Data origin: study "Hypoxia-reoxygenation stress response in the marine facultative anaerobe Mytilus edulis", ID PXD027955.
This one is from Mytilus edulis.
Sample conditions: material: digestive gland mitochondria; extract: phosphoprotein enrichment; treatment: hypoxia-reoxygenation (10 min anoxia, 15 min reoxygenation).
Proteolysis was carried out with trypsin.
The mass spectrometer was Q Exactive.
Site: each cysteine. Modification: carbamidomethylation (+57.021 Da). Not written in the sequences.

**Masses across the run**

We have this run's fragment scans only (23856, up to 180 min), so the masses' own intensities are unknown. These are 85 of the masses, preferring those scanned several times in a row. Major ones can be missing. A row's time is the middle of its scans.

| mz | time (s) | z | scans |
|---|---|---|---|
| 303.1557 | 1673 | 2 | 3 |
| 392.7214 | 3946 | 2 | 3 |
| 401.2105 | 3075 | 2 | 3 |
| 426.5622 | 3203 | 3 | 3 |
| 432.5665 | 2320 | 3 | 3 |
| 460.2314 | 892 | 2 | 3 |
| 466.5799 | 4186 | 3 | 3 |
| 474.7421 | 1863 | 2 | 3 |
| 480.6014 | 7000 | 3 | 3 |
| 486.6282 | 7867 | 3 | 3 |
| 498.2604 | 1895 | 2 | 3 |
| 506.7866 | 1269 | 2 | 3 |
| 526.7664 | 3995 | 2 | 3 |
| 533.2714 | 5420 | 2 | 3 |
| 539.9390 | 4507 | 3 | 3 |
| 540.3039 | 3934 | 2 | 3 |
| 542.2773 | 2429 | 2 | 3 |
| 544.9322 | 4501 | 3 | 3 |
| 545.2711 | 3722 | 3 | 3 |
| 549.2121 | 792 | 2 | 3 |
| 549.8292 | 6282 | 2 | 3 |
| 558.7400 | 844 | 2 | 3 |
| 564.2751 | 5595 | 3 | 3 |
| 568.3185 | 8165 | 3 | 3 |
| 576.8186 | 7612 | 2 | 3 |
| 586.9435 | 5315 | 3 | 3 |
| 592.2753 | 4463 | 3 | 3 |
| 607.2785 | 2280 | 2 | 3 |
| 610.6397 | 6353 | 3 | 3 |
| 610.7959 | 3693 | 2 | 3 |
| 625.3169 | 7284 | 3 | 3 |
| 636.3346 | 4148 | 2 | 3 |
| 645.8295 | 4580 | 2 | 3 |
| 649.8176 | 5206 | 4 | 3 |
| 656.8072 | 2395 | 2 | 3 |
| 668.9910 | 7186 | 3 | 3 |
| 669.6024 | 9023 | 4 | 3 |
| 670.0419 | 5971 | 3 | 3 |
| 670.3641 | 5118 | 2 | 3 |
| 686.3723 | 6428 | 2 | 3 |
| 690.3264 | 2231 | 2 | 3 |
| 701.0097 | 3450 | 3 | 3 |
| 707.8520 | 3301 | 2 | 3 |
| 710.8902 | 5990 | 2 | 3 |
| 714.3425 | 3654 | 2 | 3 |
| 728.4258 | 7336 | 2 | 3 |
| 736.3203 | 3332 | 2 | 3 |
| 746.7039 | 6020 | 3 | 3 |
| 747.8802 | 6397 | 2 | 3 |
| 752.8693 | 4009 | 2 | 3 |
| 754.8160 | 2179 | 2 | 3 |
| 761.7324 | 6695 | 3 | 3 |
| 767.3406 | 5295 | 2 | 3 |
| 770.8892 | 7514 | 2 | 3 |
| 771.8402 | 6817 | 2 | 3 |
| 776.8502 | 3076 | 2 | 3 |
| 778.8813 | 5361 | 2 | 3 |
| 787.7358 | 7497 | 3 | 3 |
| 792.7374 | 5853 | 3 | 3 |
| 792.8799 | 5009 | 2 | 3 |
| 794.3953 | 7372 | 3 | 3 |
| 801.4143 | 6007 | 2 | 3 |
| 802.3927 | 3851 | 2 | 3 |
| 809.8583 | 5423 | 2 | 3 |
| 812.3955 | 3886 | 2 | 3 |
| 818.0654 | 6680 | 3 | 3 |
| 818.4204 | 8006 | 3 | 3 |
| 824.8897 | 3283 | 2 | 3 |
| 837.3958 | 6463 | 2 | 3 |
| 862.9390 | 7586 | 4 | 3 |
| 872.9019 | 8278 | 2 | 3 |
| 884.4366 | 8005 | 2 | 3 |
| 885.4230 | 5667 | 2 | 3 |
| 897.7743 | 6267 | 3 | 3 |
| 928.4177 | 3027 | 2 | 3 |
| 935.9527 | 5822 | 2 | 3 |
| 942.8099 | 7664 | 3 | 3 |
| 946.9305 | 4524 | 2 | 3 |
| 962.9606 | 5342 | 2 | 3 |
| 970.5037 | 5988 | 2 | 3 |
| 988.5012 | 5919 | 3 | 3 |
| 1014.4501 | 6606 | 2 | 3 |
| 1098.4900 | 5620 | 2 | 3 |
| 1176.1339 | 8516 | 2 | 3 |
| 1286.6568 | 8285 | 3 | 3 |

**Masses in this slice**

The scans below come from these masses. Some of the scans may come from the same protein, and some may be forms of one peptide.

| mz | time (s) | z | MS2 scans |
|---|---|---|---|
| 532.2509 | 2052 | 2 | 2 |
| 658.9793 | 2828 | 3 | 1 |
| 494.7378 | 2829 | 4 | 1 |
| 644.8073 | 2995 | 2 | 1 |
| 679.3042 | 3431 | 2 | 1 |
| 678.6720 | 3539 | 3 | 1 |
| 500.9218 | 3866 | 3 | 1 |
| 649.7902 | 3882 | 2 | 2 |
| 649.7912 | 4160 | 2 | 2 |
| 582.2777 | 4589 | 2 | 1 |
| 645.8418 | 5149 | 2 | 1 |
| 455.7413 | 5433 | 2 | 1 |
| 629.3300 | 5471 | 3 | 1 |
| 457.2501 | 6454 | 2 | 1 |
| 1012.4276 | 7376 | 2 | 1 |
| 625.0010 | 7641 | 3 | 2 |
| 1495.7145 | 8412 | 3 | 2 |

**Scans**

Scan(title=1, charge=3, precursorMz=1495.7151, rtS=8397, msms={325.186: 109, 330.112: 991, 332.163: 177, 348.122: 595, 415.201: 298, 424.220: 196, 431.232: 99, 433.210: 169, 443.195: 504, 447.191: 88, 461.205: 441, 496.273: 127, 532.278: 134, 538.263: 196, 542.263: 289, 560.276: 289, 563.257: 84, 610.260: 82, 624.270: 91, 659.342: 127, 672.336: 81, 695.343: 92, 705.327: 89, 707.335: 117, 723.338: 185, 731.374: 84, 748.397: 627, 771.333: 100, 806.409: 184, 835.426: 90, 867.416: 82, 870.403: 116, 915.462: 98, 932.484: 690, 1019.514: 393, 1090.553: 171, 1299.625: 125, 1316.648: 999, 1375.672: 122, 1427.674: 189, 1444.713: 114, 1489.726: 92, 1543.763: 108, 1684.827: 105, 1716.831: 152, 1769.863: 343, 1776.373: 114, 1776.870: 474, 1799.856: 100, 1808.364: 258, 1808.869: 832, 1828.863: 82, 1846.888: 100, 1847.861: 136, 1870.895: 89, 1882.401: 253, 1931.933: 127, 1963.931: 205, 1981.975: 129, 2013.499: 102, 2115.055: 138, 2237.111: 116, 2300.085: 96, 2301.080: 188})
Match: EM[+15.9949]ALVYFPSPEIDIDRPAM[+15.9949]YPFTPEVQPEASPSPLNYGGK 90%
Source protein: ATPeF0D (MEDL_6716, A0A8S3Q7P2)
Peak assignments:
  325.19 int VQP
  330.11 b3-18
  332.16 int M[+15.9949]AL
  348.12 b3
  424.22 y4
  431.23 int M[+15.9949]ALV
  433.21 a4
  443.20 b4-18
  461.21 b4
  496.27 b5-64
  532.28 a5
  538.26 y5
  542.26 b5-18
  560.28 b5
  659.34 b6-64
  672.34 int PSPLNY
  695.34 a6
  705.33 b6-18
  723.34 b6
  731.37 y7-17
  748.40 y7
  806.41 b7-64
  835.43 y8
  870.40 b7
  915.46 y9-17
  932.48 y9
  1019.51 y10
  1090.55 y11
  1299.63 y13-17
  1316.65 y13
  1375.67 b12-18
  1427.67 y14-17
  1444.71 y14
  1489.73 parent-18(3+)
  1543.76 y15
  1769.86 y17
  1776.37 y33-64(2+)
  1799.86 y33-17(2+)
  1808.36 y33(2+)
  1808.87 y33(2+) M+1
  2115.06 y20

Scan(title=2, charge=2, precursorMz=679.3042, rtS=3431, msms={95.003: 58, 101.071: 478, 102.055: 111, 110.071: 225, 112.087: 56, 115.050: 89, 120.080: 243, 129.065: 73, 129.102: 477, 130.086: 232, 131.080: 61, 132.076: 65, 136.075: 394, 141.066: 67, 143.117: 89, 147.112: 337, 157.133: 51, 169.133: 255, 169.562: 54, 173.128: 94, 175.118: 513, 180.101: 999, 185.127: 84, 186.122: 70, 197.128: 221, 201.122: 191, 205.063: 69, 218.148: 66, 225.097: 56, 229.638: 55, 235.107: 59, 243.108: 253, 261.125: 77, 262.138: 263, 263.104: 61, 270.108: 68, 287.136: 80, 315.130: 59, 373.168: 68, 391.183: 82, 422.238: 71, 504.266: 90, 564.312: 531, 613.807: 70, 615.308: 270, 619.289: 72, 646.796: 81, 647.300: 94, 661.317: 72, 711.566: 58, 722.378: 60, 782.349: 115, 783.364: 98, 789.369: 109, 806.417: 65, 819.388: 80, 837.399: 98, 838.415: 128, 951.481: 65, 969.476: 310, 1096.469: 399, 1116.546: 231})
Match: LM[+15.9949]GEQYDLEDK at M+1 99%
Source protein: TNNT3 (MEDL_60053, A0A8S3V1C3)
Peak assignments:
  101.07 Q immonium
  102.06 E immonium
  129.10 y1-18
  130.09 y1-17
  136.08 Y immonium
  147.11 y1
  197.13 b2-64
  261.13 b2
  262.14 y2
  315.13 int GEQ
  373.17 y3-18
  391.18 y3
  504.27 y4
  619.29 y5
  646.80 parent-64(2+)
  647.30 parent-64(2+) M+1
  782.35 y6
  1096.47 y9

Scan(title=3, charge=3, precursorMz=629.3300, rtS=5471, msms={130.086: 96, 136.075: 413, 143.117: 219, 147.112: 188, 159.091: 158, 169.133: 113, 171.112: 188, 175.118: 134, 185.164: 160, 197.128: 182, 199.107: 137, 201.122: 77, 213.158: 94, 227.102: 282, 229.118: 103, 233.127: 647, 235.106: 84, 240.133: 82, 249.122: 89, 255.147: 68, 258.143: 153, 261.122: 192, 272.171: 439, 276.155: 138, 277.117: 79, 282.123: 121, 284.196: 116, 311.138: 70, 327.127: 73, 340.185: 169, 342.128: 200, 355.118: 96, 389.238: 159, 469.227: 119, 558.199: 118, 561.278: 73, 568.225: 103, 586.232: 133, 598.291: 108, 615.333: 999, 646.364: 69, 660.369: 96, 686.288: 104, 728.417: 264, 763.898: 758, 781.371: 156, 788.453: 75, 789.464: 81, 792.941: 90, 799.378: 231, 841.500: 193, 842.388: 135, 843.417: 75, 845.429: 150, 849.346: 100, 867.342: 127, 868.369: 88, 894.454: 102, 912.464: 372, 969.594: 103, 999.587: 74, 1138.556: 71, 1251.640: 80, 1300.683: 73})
Match: VPYPEDSEKLIPEIEK 99%
Source protein: ATPeF0D (MEDL_6716, A0A8S3Q7P2)
Peak assignments:
  130.09 y1-17
  136.08 Y immonium
  147.11 y1
  169.13 a2
  197.13 b2
  258.14 y2-18
  276.16 y2
  340.19 int IPE
  342.13 int PED
  389.24 y3
  469.23 int PEIE
  558.20 int PEDSE
  615.33 y5
  728.42 y6
  763.90 y13(2+)
  841.50 y7
  845.43 y14(2+)
  969.59 y8

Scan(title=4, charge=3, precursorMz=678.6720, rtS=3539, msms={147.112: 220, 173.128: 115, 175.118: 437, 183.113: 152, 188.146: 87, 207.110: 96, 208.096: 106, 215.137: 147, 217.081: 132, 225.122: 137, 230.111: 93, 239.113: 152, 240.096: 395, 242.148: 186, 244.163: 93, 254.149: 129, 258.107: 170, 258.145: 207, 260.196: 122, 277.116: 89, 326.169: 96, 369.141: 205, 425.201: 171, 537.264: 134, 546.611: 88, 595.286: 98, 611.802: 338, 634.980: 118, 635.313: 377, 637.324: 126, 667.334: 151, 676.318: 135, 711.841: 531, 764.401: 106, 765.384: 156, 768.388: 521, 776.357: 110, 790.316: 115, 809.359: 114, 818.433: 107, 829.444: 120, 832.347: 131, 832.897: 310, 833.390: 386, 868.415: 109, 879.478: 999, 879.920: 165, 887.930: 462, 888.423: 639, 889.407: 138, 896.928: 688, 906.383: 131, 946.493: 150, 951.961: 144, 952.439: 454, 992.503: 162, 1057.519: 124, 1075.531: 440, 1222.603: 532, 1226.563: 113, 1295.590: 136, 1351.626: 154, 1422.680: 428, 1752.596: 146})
Match: IQQEIAEFEEQRKEEK 90%
Source protein: TNNT3 (MEDL_60053, A0A8S3V1C3)
Peak assignments:
  147.11 y1
  225.12 b2-17
  230.11 int QE-28
  240.10 int QE-18
  242.15 b2
  258.11 int QE
  258.15 y2-18
  277.12 int EF
  611.80 y9(2+)
  667.33 y10-18(2+)
  676.32 y10(2+)
  711.84 y11(2+)
  768.39 y12(2+)
  832.90 y13(2+)
  879.92 b14(2+)
  887.93 y14-18(2+)
  888.42 y14-17(2+)
  896.93 y14(2+)
  946.49 y7
  951.96 y15-18(2+)
  952.44 y15-17(2+)
  1057.52 y8-18
  1075.53 y8
  1222.60 y9
  1351.63 y10
  1422.68 y11

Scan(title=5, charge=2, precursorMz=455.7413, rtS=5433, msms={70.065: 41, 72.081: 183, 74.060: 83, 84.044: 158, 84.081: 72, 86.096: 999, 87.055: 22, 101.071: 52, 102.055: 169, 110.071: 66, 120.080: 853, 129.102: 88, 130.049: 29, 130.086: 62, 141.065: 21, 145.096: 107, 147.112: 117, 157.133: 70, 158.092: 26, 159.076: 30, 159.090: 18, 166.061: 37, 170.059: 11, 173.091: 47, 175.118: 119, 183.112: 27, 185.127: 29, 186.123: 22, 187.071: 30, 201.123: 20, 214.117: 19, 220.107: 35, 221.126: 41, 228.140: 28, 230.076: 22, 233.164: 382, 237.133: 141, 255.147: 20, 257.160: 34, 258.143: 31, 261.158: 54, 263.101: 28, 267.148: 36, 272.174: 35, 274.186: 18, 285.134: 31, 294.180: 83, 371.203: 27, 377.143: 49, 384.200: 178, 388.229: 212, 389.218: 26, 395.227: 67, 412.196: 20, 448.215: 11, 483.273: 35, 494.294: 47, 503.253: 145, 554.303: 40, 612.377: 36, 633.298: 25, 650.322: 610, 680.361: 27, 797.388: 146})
Match: LFFDNVR 99%
Source protein: E1.3.3.6 (MEDL_4400, A0A8S3PY99)
Peak assignments:
  72.08 V immonium
  86.10 L/I immonium
  87.06 N immonium
  120.08 F immonium
  158.09 y1-17
  175.12 y1
  186.12 int NV-28
  214.12 int NV
  230.08 int DN
  233.16 a2
  257.16 y2-17
  261.16 b2
  263.10 int FD
  274.19 y2
  371.20 y3-17
  377.14 int FDN
  388.23 y3
  503.25 y4
  633.30 y5-17
  650.32 y5
  797.39 y6

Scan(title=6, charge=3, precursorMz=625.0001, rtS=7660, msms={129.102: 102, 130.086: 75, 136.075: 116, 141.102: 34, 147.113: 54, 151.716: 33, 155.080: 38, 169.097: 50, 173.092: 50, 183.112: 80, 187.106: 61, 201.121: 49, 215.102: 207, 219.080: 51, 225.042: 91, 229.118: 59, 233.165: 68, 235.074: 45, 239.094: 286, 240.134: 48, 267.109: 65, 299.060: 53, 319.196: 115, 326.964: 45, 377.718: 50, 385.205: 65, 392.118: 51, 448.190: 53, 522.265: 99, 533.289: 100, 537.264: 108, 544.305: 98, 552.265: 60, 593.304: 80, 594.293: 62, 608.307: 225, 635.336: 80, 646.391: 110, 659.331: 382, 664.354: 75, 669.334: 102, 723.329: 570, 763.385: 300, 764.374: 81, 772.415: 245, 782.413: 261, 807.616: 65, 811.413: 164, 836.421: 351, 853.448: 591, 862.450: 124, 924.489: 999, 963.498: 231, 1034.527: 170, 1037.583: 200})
Match: IFAAHELAAIIDAAM[+15.9949]ATK 99%
Source protein: E1.3.3.6 (MEDL_4400, A0A8S3PY99)
Peak assignments:
  129.10 y1-18
  130.09 y1-17
  147.11 y1
  155.08 int AT-18
  173.09 int AT
  201.12 int ID-28
  219.08 int AM[+15.9949]
  229.12 int ID
  233.17 a2
  267.11 int HE
  319.20 y3
  385.21 int ELAA
  537.26 y5
  544.31 y6-64
  608.31 y6
  659.33 y7-64
  669.33 b6
  723.33 y7
  772.42 y8-64
  782.41 b7
  836.42 y8
  853.45 b8
  924.49 b9
  1037.58 b10

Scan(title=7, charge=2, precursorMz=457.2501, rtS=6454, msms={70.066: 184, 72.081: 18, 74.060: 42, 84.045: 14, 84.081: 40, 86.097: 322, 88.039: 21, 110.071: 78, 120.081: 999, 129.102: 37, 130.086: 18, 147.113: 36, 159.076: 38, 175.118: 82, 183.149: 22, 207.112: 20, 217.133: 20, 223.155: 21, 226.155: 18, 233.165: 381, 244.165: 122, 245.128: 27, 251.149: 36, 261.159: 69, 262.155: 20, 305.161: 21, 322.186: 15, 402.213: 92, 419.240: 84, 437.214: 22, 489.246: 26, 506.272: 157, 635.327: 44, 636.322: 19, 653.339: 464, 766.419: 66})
Match: FLFSPFR 99%
Source protein: AQP1 (MEDL_30499, A0A8S3S6R5)
Peak assignments:
  70.07 P immonium
  86.10 L/I immonium
  120.08 F immonium
  175.12 y1
  233.17 a2
  245.13 y4-17(2+)
  261.16 b2
  305.16 y2-17
  322.19 y2
  402.21 y3-17
  419.24 y3
  489.25 y4-17
  506.27 y4
  635.33 y5-18
  653.34 y5
  766.42 y6

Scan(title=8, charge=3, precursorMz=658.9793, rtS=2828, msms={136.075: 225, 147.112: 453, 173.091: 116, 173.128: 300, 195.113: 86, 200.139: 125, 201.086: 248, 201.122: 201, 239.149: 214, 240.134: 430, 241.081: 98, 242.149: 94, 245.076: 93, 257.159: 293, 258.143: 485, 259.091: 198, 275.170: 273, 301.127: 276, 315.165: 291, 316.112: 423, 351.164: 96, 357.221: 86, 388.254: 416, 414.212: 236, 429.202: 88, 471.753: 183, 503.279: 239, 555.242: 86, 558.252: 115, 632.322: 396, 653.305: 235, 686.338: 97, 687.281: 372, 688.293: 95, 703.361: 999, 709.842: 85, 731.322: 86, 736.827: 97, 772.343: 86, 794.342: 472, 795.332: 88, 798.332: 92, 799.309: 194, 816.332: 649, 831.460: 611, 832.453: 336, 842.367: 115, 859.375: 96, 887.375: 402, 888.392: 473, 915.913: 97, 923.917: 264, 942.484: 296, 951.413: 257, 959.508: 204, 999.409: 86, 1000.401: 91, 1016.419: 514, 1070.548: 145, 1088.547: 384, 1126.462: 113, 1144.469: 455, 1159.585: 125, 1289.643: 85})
Match: KADGGEEEAEQKAEDLQK 99%
Source protein: TNNT3 (MEDL_60053, A0A8S3V1C3)
Peak assignments:
  147.11 y1
  173.09 int EA-28
  200.14 b2
  201.09 int EA
  241.08 int EE-18
  242.15 int LQ
  245.08 int ED
  257.16 y2-18
  258.14 y2-17
  259.09 int EE
  275.17 y2
  315.17 b3
  316.11 int GEE
  388.25 y3
  429.20 b5
  471.75 y8-17(2+)
  503.28 y4
  558.25 b6
  632.32 y5
  653.31 parent-17(3+)
  686.34 y6-17
  687.28 b7
  703.36 y6
  736.83 b14(2+)
  794.34 b15(2+)
  798.33 b8-18
  799.31 b8-17
  816.33 b8
  831.46 y7
  842.37 b16-17(2+)
  859.38 a9
  887.38 b9
  888.39 y16(2+)
  923.92 y17(2+)
  942.48 y8-17
  959.51 y8
  999.41 b10-17
  1016.42 b10
  1070.55 y9-18
  1088.55 y9
  1126.46 b11-18
  1144.47 b11
  1159.59 y10

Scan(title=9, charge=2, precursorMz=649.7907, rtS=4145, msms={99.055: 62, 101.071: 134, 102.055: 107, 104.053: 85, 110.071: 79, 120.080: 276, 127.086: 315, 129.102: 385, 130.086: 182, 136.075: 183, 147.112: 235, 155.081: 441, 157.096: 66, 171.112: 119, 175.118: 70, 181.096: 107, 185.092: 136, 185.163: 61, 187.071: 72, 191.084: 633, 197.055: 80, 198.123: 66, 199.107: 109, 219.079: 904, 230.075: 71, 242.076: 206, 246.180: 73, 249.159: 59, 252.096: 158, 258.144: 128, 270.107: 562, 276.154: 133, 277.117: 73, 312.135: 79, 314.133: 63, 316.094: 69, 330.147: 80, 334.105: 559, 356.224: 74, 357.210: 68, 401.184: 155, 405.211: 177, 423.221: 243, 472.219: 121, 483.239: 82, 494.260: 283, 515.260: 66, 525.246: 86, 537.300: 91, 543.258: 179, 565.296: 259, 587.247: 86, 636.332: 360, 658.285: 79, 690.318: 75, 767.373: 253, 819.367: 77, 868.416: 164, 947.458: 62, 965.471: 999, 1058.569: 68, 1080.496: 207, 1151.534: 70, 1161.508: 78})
Match: M[+15.9949]ADPTMAAAFEK 99%
Source protein: ATPeF0D (MEDL_6716, A0A8S3Q7P2)
Peak assignments:
  102.06 E immonium
  104.05 M immonium
  120.08 F immonium
  129.10 y1-18
  130.09 y1-17
  147.11 y1
  155.08 b2-64
  171.11 int PT-28
  181.10 int PT-18
  187.07 int AD
  191.08 a2
  199.11 int PT
  219.08 b2
  258.14 y2-18
  270.11 b3-64
  276.15 y2
  277.12 int FE
  312.14 int PTM-18
  314.13 int DPT
  316.09 b3-18
  330.15 int PTM
  334.11 b3
  401.18 int PTMA
  405.21 y3-18
  423.22 y3
  472.22 int PTMAA
  483.24 y9(2+)
  494.26 y4
  543.26 int PTMAAA
  565.30 y5
  636.33 y6
  767.37 y7
  868.42 y8
  947.46 y9-18
  965.47 y9
  1080.50 y10
  1151.53 y11

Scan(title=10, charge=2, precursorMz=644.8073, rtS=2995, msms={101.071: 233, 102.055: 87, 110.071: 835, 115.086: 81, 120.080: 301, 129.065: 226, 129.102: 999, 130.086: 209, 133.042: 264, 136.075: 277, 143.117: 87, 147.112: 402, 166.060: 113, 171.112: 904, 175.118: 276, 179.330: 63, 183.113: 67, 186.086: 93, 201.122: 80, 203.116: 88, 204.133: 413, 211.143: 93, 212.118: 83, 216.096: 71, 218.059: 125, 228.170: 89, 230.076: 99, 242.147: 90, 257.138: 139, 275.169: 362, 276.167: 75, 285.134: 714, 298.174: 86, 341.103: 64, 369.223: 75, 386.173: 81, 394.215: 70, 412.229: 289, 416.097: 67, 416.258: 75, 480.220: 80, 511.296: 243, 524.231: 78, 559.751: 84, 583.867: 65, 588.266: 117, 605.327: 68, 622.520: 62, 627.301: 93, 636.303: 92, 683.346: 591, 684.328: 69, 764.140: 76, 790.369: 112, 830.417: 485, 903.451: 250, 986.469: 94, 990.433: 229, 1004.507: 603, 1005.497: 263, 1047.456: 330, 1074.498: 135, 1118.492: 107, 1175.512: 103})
Match: LGAGCFGDVHAGK 99%
Source protein: Tyrosine-protein kinase (MEDL_53516, A0A8S3U615)
Peak assignments:
  101.07 int GA-28
  110.07 H immonium
  120.08 F immonium
  129.07 int GA
  129.10 y1-18
  130.09 y1-17
  133.04 C(cam) immonium
  143.12 a2
  147.11 y1
  171.11 b2
  186.09 int GAG
  204.13 y2
  218.06 int GC
  242.15 b3
  275.17 y3
  394.22 y4-18
  412.23 y4
  511.30 y5
  524.23 y10(2+)
  559.75 y11(2+)
  588.27 y12(2+)
  636.30 parent-17(2+)
  683.35 y7
  830.42 y8
  990.43 y9
  1047.46 y10
  1118.49 y11
  1175.51 y12

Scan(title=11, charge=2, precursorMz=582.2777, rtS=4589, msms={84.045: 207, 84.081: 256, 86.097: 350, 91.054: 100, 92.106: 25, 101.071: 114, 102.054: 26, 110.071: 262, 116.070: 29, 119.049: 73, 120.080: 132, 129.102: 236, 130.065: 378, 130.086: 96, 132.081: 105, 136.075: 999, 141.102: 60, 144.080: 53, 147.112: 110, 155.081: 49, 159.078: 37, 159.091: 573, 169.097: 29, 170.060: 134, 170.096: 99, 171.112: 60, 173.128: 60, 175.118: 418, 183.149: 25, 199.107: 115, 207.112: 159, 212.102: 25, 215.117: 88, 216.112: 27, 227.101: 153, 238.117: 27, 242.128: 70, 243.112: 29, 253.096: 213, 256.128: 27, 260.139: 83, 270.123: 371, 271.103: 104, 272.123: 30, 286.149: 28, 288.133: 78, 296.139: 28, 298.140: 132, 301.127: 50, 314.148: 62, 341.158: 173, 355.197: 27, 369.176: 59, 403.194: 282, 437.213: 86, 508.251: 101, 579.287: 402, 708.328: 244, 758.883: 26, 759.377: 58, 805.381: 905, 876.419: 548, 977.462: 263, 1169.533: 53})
Match: WTAPEAAFDR 99%
Source protein: Tyrosine-protein kinase (MEDL_53516, A0A8S3U615)
Peak assignments:
  84.05 E-18 immonium
  102.05 E immonium
  120.08 F immonium
  141.10 int AP-28
  159.09 W immonium
  169.10 int AP
  175.12 y1
  199.11 int PE-28
  227.10 int PE
  260.14 a2
  270.12 b2-18
  272.12 int EAA
  288.13 b2
  298.14 int APE
  341.16 b3-18
  369.18 int APEA
  403.19 y7(2+)
  437.21 y3
  508.25 y4
  579.29 y5
  708.33 y6
  805.38 y7
  876.42 y8
  977.46 y9

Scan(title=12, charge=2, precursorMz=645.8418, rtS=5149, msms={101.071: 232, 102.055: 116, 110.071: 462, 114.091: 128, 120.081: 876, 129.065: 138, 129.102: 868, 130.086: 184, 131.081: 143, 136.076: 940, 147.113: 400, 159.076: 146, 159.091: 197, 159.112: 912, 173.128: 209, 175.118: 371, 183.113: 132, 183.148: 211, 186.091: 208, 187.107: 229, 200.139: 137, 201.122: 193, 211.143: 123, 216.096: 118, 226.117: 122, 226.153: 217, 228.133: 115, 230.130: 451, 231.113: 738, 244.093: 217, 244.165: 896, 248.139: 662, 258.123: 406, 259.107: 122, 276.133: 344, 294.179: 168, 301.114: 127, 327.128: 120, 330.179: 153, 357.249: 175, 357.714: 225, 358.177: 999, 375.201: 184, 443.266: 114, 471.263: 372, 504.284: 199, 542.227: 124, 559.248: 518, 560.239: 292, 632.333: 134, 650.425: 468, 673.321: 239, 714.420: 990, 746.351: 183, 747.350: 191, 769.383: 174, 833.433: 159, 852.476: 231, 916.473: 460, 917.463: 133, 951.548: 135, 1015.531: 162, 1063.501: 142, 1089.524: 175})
Match: QFVSDPIM[+15.9949]IPK 99%
Source protein: E1.3.3.6 (MEDL_4400, A0A8S3PY99)
Peak assignments:
  101.07 a1
  120.08 F immonium
  129.10 y1-18
  130.09 y1-17
  147.11 y1
  159.11 int VS-28
  183.15 int PI-28
  187.11 int VS
  211.14 int PI
  226.15 y2-18
  244.17 y2
  248.14 a2
  258.12 b2-18
  259.11 b2-17
  276.13 b2
  357.25 y3
  357.71 y6(2+)
  358.18 b3-17
  375.20 b3
  471.26 int PIM[+15.9949]I
  504.28 y4
  559.25 b5-18
  560.24 b5-17
  650.43 y6-64
  714.42 y6
  769.38 b7-18
  852.48 y8-64
  916.47 y8
  951.55 y9-64

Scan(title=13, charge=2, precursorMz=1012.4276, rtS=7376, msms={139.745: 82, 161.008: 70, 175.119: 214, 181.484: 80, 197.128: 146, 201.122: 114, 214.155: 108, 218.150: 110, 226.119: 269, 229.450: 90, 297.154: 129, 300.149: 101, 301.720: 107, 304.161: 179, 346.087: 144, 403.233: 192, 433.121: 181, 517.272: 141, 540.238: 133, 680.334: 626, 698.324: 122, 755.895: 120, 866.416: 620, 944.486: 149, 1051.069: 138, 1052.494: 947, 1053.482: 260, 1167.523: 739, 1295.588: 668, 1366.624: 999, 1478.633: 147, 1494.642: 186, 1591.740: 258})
Match: DDDSPQAQDWWYNVER 99%
Source protein: Tyrosine-protein kinase (MEDL_53516, A0A8S3U615)
Peak assignments:
  175.12 y1
  226.12 int PQ
  297.15 int PQA
  304.16 y2
  346.09 b3
  403.23 y3
  433.12 b4
  517.27 y4
  540.24 int PQAQD
  680.33 y5
  866.42 y6
  1052.49 y7
  1167.52 y8
  1295.59 y9
  1366.62 y10
  1591.74 y12

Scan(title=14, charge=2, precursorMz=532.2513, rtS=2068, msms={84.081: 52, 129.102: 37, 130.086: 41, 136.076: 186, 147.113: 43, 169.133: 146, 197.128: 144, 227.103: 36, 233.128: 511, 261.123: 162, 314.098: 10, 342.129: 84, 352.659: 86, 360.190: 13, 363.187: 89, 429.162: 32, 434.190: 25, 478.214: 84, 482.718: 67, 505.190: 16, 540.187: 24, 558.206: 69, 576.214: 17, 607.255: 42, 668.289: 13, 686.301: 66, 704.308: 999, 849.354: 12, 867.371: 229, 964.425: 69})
Relative to scan 3, this peptide measures about 822.48 Da lighter. Recurring here: that scan's b2 and y1. Shifted by that mass, divided by the ion's charge: that scan's y13(2+) to 352.66 (y6(2+) here), y14(2+) to 434.19 (y7(2+) here).
Match: VPYPEDSEK 99%
Source protein: ATPeF0D (MEDL_6716, A0A8S3Q7P2)
Peak assignments:
  84.08 K-17 immonium
  129.10 y1-18
  130.09 y1-17
  136.08 Y immonium
  147.11 y1
  169.13 a2
  197.13 b2
  227.10 int PE
  233.13 int PY-28
  261.12 int PY
  342.13 int PED
  352.66 y6(2+)
  360.19 b3
  363.19 y3
  429.16 int PEDS
  434.19 y7(2+)
  478.21 y4
  482.72 y8(2+)
  505.19 int YPED
  558.21 int PEDSE
  607.26 y5
  686.30 y6-18
  704.31 y6
  849.35 y7-18
  867.37 y7
  964.43 y8

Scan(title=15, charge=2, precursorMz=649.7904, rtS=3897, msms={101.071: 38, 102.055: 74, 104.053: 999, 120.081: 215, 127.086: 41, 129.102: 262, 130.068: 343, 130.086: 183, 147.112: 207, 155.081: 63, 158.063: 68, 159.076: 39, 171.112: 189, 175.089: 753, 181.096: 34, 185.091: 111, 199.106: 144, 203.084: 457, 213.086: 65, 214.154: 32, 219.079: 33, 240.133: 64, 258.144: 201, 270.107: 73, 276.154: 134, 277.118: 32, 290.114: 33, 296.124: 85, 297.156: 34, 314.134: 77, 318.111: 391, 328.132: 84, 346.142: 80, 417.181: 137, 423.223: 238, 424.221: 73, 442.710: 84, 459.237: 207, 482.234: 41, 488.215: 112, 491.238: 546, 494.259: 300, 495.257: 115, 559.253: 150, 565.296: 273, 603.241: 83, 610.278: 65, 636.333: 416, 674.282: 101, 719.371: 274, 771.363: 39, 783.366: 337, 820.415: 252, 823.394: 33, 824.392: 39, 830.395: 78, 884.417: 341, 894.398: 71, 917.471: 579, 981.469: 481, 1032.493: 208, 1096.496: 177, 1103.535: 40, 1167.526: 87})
Same precursor as scan 9, but 4 min earlier. A modification may sit on another residue here, which would move the fragments between the two sites. Recurring here: that scan's y1, y2, y3, y4, y5 and y6.
Match: MADPTM[+15.9949]AAAFEK 99%
Source protein: ATPeF0D (MEDL_6716, A0A8S3Q7P2)
Peak assignments:
  102.06 E immonium
  104.05 M immonium
  120.08 F immonium
  129.10 y1-18
  130.09 y1-17
  147.11 y1
  171.11 int PT-28
  175.09 a2
  181.10 int PT-18
  185.09 int DP-28
  199.11 int PT
  203.08 b2
  213.09 int DP
  219.08 int M[+15.9949]A
  258.14 y2-18
  276.15 y2
  277.12 int FE
  290.11 a3
  296.12 int DPT-18
  314.13 int DPT
  318.11 b3
  328.13 int PTM[+15.9949]-18
  346.14 int PTM[+15.9949]
  417.18 int PTM[+15.9949]A
  423.22 y3
  442.71 y8(2+)
  459.24 y9-64(2+)
  482.23 y9-18(2+)
  488.22 int PTM[+15.9949]AA
  491.24 y9(2+)
  494.26 y4
  559.25 int PTM[+15.9949]AAA
  565.30 y5
  636.33 y6
  719.37 y7-64
  783.37 y7
  820.42 y8-64
  884.42 y8
  917.47 y9-64
  981.47 y9
  1032.49 y10-64
  1096.50 y10
  1103.54 y11-64
  1167.53 y11

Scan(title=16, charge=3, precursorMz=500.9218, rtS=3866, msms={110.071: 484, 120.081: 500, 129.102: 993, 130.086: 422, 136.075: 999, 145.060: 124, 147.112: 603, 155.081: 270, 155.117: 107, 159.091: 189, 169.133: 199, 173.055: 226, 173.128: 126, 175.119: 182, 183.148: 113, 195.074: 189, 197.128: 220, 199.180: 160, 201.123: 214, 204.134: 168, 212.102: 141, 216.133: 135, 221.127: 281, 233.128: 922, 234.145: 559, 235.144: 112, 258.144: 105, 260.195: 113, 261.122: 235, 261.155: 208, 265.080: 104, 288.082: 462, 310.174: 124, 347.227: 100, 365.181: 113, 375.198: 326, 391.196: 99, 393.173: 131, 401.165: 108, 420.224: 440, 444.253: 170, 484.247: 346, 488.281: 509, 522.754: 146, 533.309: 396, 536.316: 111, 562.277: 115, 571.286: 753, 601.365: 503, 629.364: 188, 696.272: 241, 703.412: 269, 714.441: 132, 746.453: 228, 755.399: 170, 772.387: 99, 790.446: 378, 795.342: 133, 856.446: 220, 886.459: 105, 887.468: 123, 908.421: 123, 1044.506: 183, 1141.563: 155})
Match: VPYPGMTGHDVLSK 99%
Source protein: Tyrosine-protein kinase (MEDL_53516, A0A8S3U615)
Peak assignments:
  110.07 H immonium
  129.10 y1-18
  130.09 y1-17
  136.08 Y immonium
  147.11 y1
  169.13 a2
  197.13 b2
  216.13 y2-18
  234.15 y2
  347.23 y3
  522.75 y10(2+)
  562.28 y11-18(2+)
  571.29 y11(2+)
  755.40 y7
  856.45 y8
  1044.51 y10
  1141.56 y11

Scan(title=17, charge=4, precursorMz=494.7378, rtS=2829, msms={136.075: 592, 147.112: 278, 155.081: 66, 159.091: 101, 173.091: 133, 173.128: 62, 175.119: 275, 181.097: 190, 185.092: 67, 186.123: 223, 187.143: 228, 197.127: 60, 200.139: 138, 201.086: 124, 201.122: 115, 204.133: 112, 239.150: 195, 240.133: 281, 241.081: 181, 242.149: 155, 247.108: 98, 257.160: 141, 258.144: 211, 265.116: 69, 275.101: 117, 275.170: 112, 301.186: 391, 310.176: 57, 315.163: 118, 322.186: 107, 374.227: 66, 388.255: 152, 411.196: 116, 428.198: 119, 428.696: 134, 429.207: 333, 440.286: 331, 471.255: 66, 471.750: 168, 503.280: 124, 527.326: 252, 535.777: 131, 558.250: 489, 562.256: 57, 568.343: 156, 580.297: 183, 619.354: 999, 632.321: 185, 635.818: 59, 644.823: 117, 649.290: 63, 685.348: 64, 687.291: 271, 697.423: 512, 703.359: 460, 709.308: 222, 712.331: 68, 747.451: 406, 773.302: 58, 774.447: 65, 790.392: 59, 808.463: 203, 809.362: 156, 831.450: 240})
Match: KADGGEEEAEQKAEDLQK at M+1 99%
Source protein: TNNT3 (MEDL_60053, A0A8S3V1C3)
Peak assignments:
  147.11 y1
  200.14 b2
  257.16 y2-18
  258.14 y2-17
  275.17 y2
  315.16 b3
  388.26 y3
  411.20 b5-18
  429.21 b5
  471.26 y8-18(2+)
  471.75 y8-17(2+)
  503.28 y4
  535.78 y9-18(2+)
  558.25 b6
  580.30 y10(2+)
  632.32 y5
  635.82 y11-18(2+)
  644.82 y11(2+)
  685.35 y6-18
  687.29 b7
  703.36 y6
  831.45 y7

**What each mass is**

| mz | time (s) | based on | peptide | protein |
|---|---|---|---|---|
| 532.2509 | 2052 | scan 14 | VPYPEDSEK | ATPeF0D (A0A8S3Q7P2) |
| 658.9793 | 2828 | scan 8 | KADGGEEEAEQKAEDLQK | TNNT3 (A0A8S3V1C3) |
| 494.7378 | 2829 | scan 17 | KADGGEEEAEQKAEDLQK at M+1 | TNNT3 (A0A8S3V1C3) |
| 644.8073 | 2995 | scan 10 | LGAGCFGDVHAGK | Tyrosine-protein kinase (A0A8S3U615) |
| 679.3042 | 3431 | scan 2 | LM[+15.9949]GEQYDLEDK at M+1 | TNNT3 (A0A8S3V1C3) |
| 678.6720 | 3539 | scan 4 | IQQEIAEFEEQRKEEK | TNNT3 (A0A8S3V1C3) |
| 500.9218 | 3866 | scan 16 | VPYPGMTGHDVLSK | Tyrosine-protein kinase (A0A8S3U615) |
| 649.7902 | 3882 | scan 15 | MADPTM[+15.9949]AAAFEK | ATPeF0D (A0A8S3Q7P2) |
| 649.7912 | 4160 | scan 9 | M[+15.9949]ADPTMAAAFEK | ATPeF0D (A0A8S3Q7P2) |
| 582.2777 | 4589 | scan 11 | WTAPEAAFDR | Tyrosine-protein kinase (A0A8S3U615) |
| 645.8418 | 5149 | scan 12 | QFVSDPIM[+15.9949]IPK | E1.3.3.6 (A0A8S3PY99) |
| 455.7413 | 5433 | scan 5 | LFFDNVR | E1.3.3.6 (A0A8S3PY99) |
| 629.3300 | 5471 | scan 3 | VPYPEDSEKLIPEIEK | ATPeF0D (A0A8S3Q7P2) |
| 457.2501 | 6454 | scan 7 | FLFSPFR | AQP1 (A0A8S3S6R5) |
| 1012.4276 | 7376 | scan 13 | DDDSPQAQDWWYNVER | Tyrosine-protein kinase (A0A8S3U615) |
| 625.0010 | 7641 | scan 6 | IFAAHELAAIIDAAM[+15.9949]ATK | E1.3.3.6 (A0A8S3PY99) |
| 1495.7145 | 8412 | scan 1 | EM[+15.9949]ALVYFPSPEIDIDRPAM[+15.9949]YPFTPEVQPEASPSPLNYGGK | ATPeF0D (A0A8S3Q7P2) |

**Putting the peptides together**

- Scans 1, 3, 9, 14 and 15: 4 peptides of ATPeF0D (MEDL_6716, A0A8S3Q7P2). These scans cover residues 61-72, 79-94 and 136-175 of its 177 residues.
- Scans 2, 4, 8 and 17: 3 peptides of TNNT3 (MEDL_60053, A0A8S3V1C3). These scans cover residues 30-45, 130-147 and 191-201 of its 236 residues.
- Scans 5, 6 and 12: 3 peptides of E1.3.3.6 (MEDL_4400, A0A8S3PY99). These scans cover residues 217-227, 264-281 and 354-360 of its 390 residues.
- Scans 10, 11, 13 and 16: 4 peptides of Tyrosine-protein kinase (MEDL_53516, A0A8S3U615). These scans cover residues 114-129, 244-256, 400-409 and 545-558 of its 621 residues.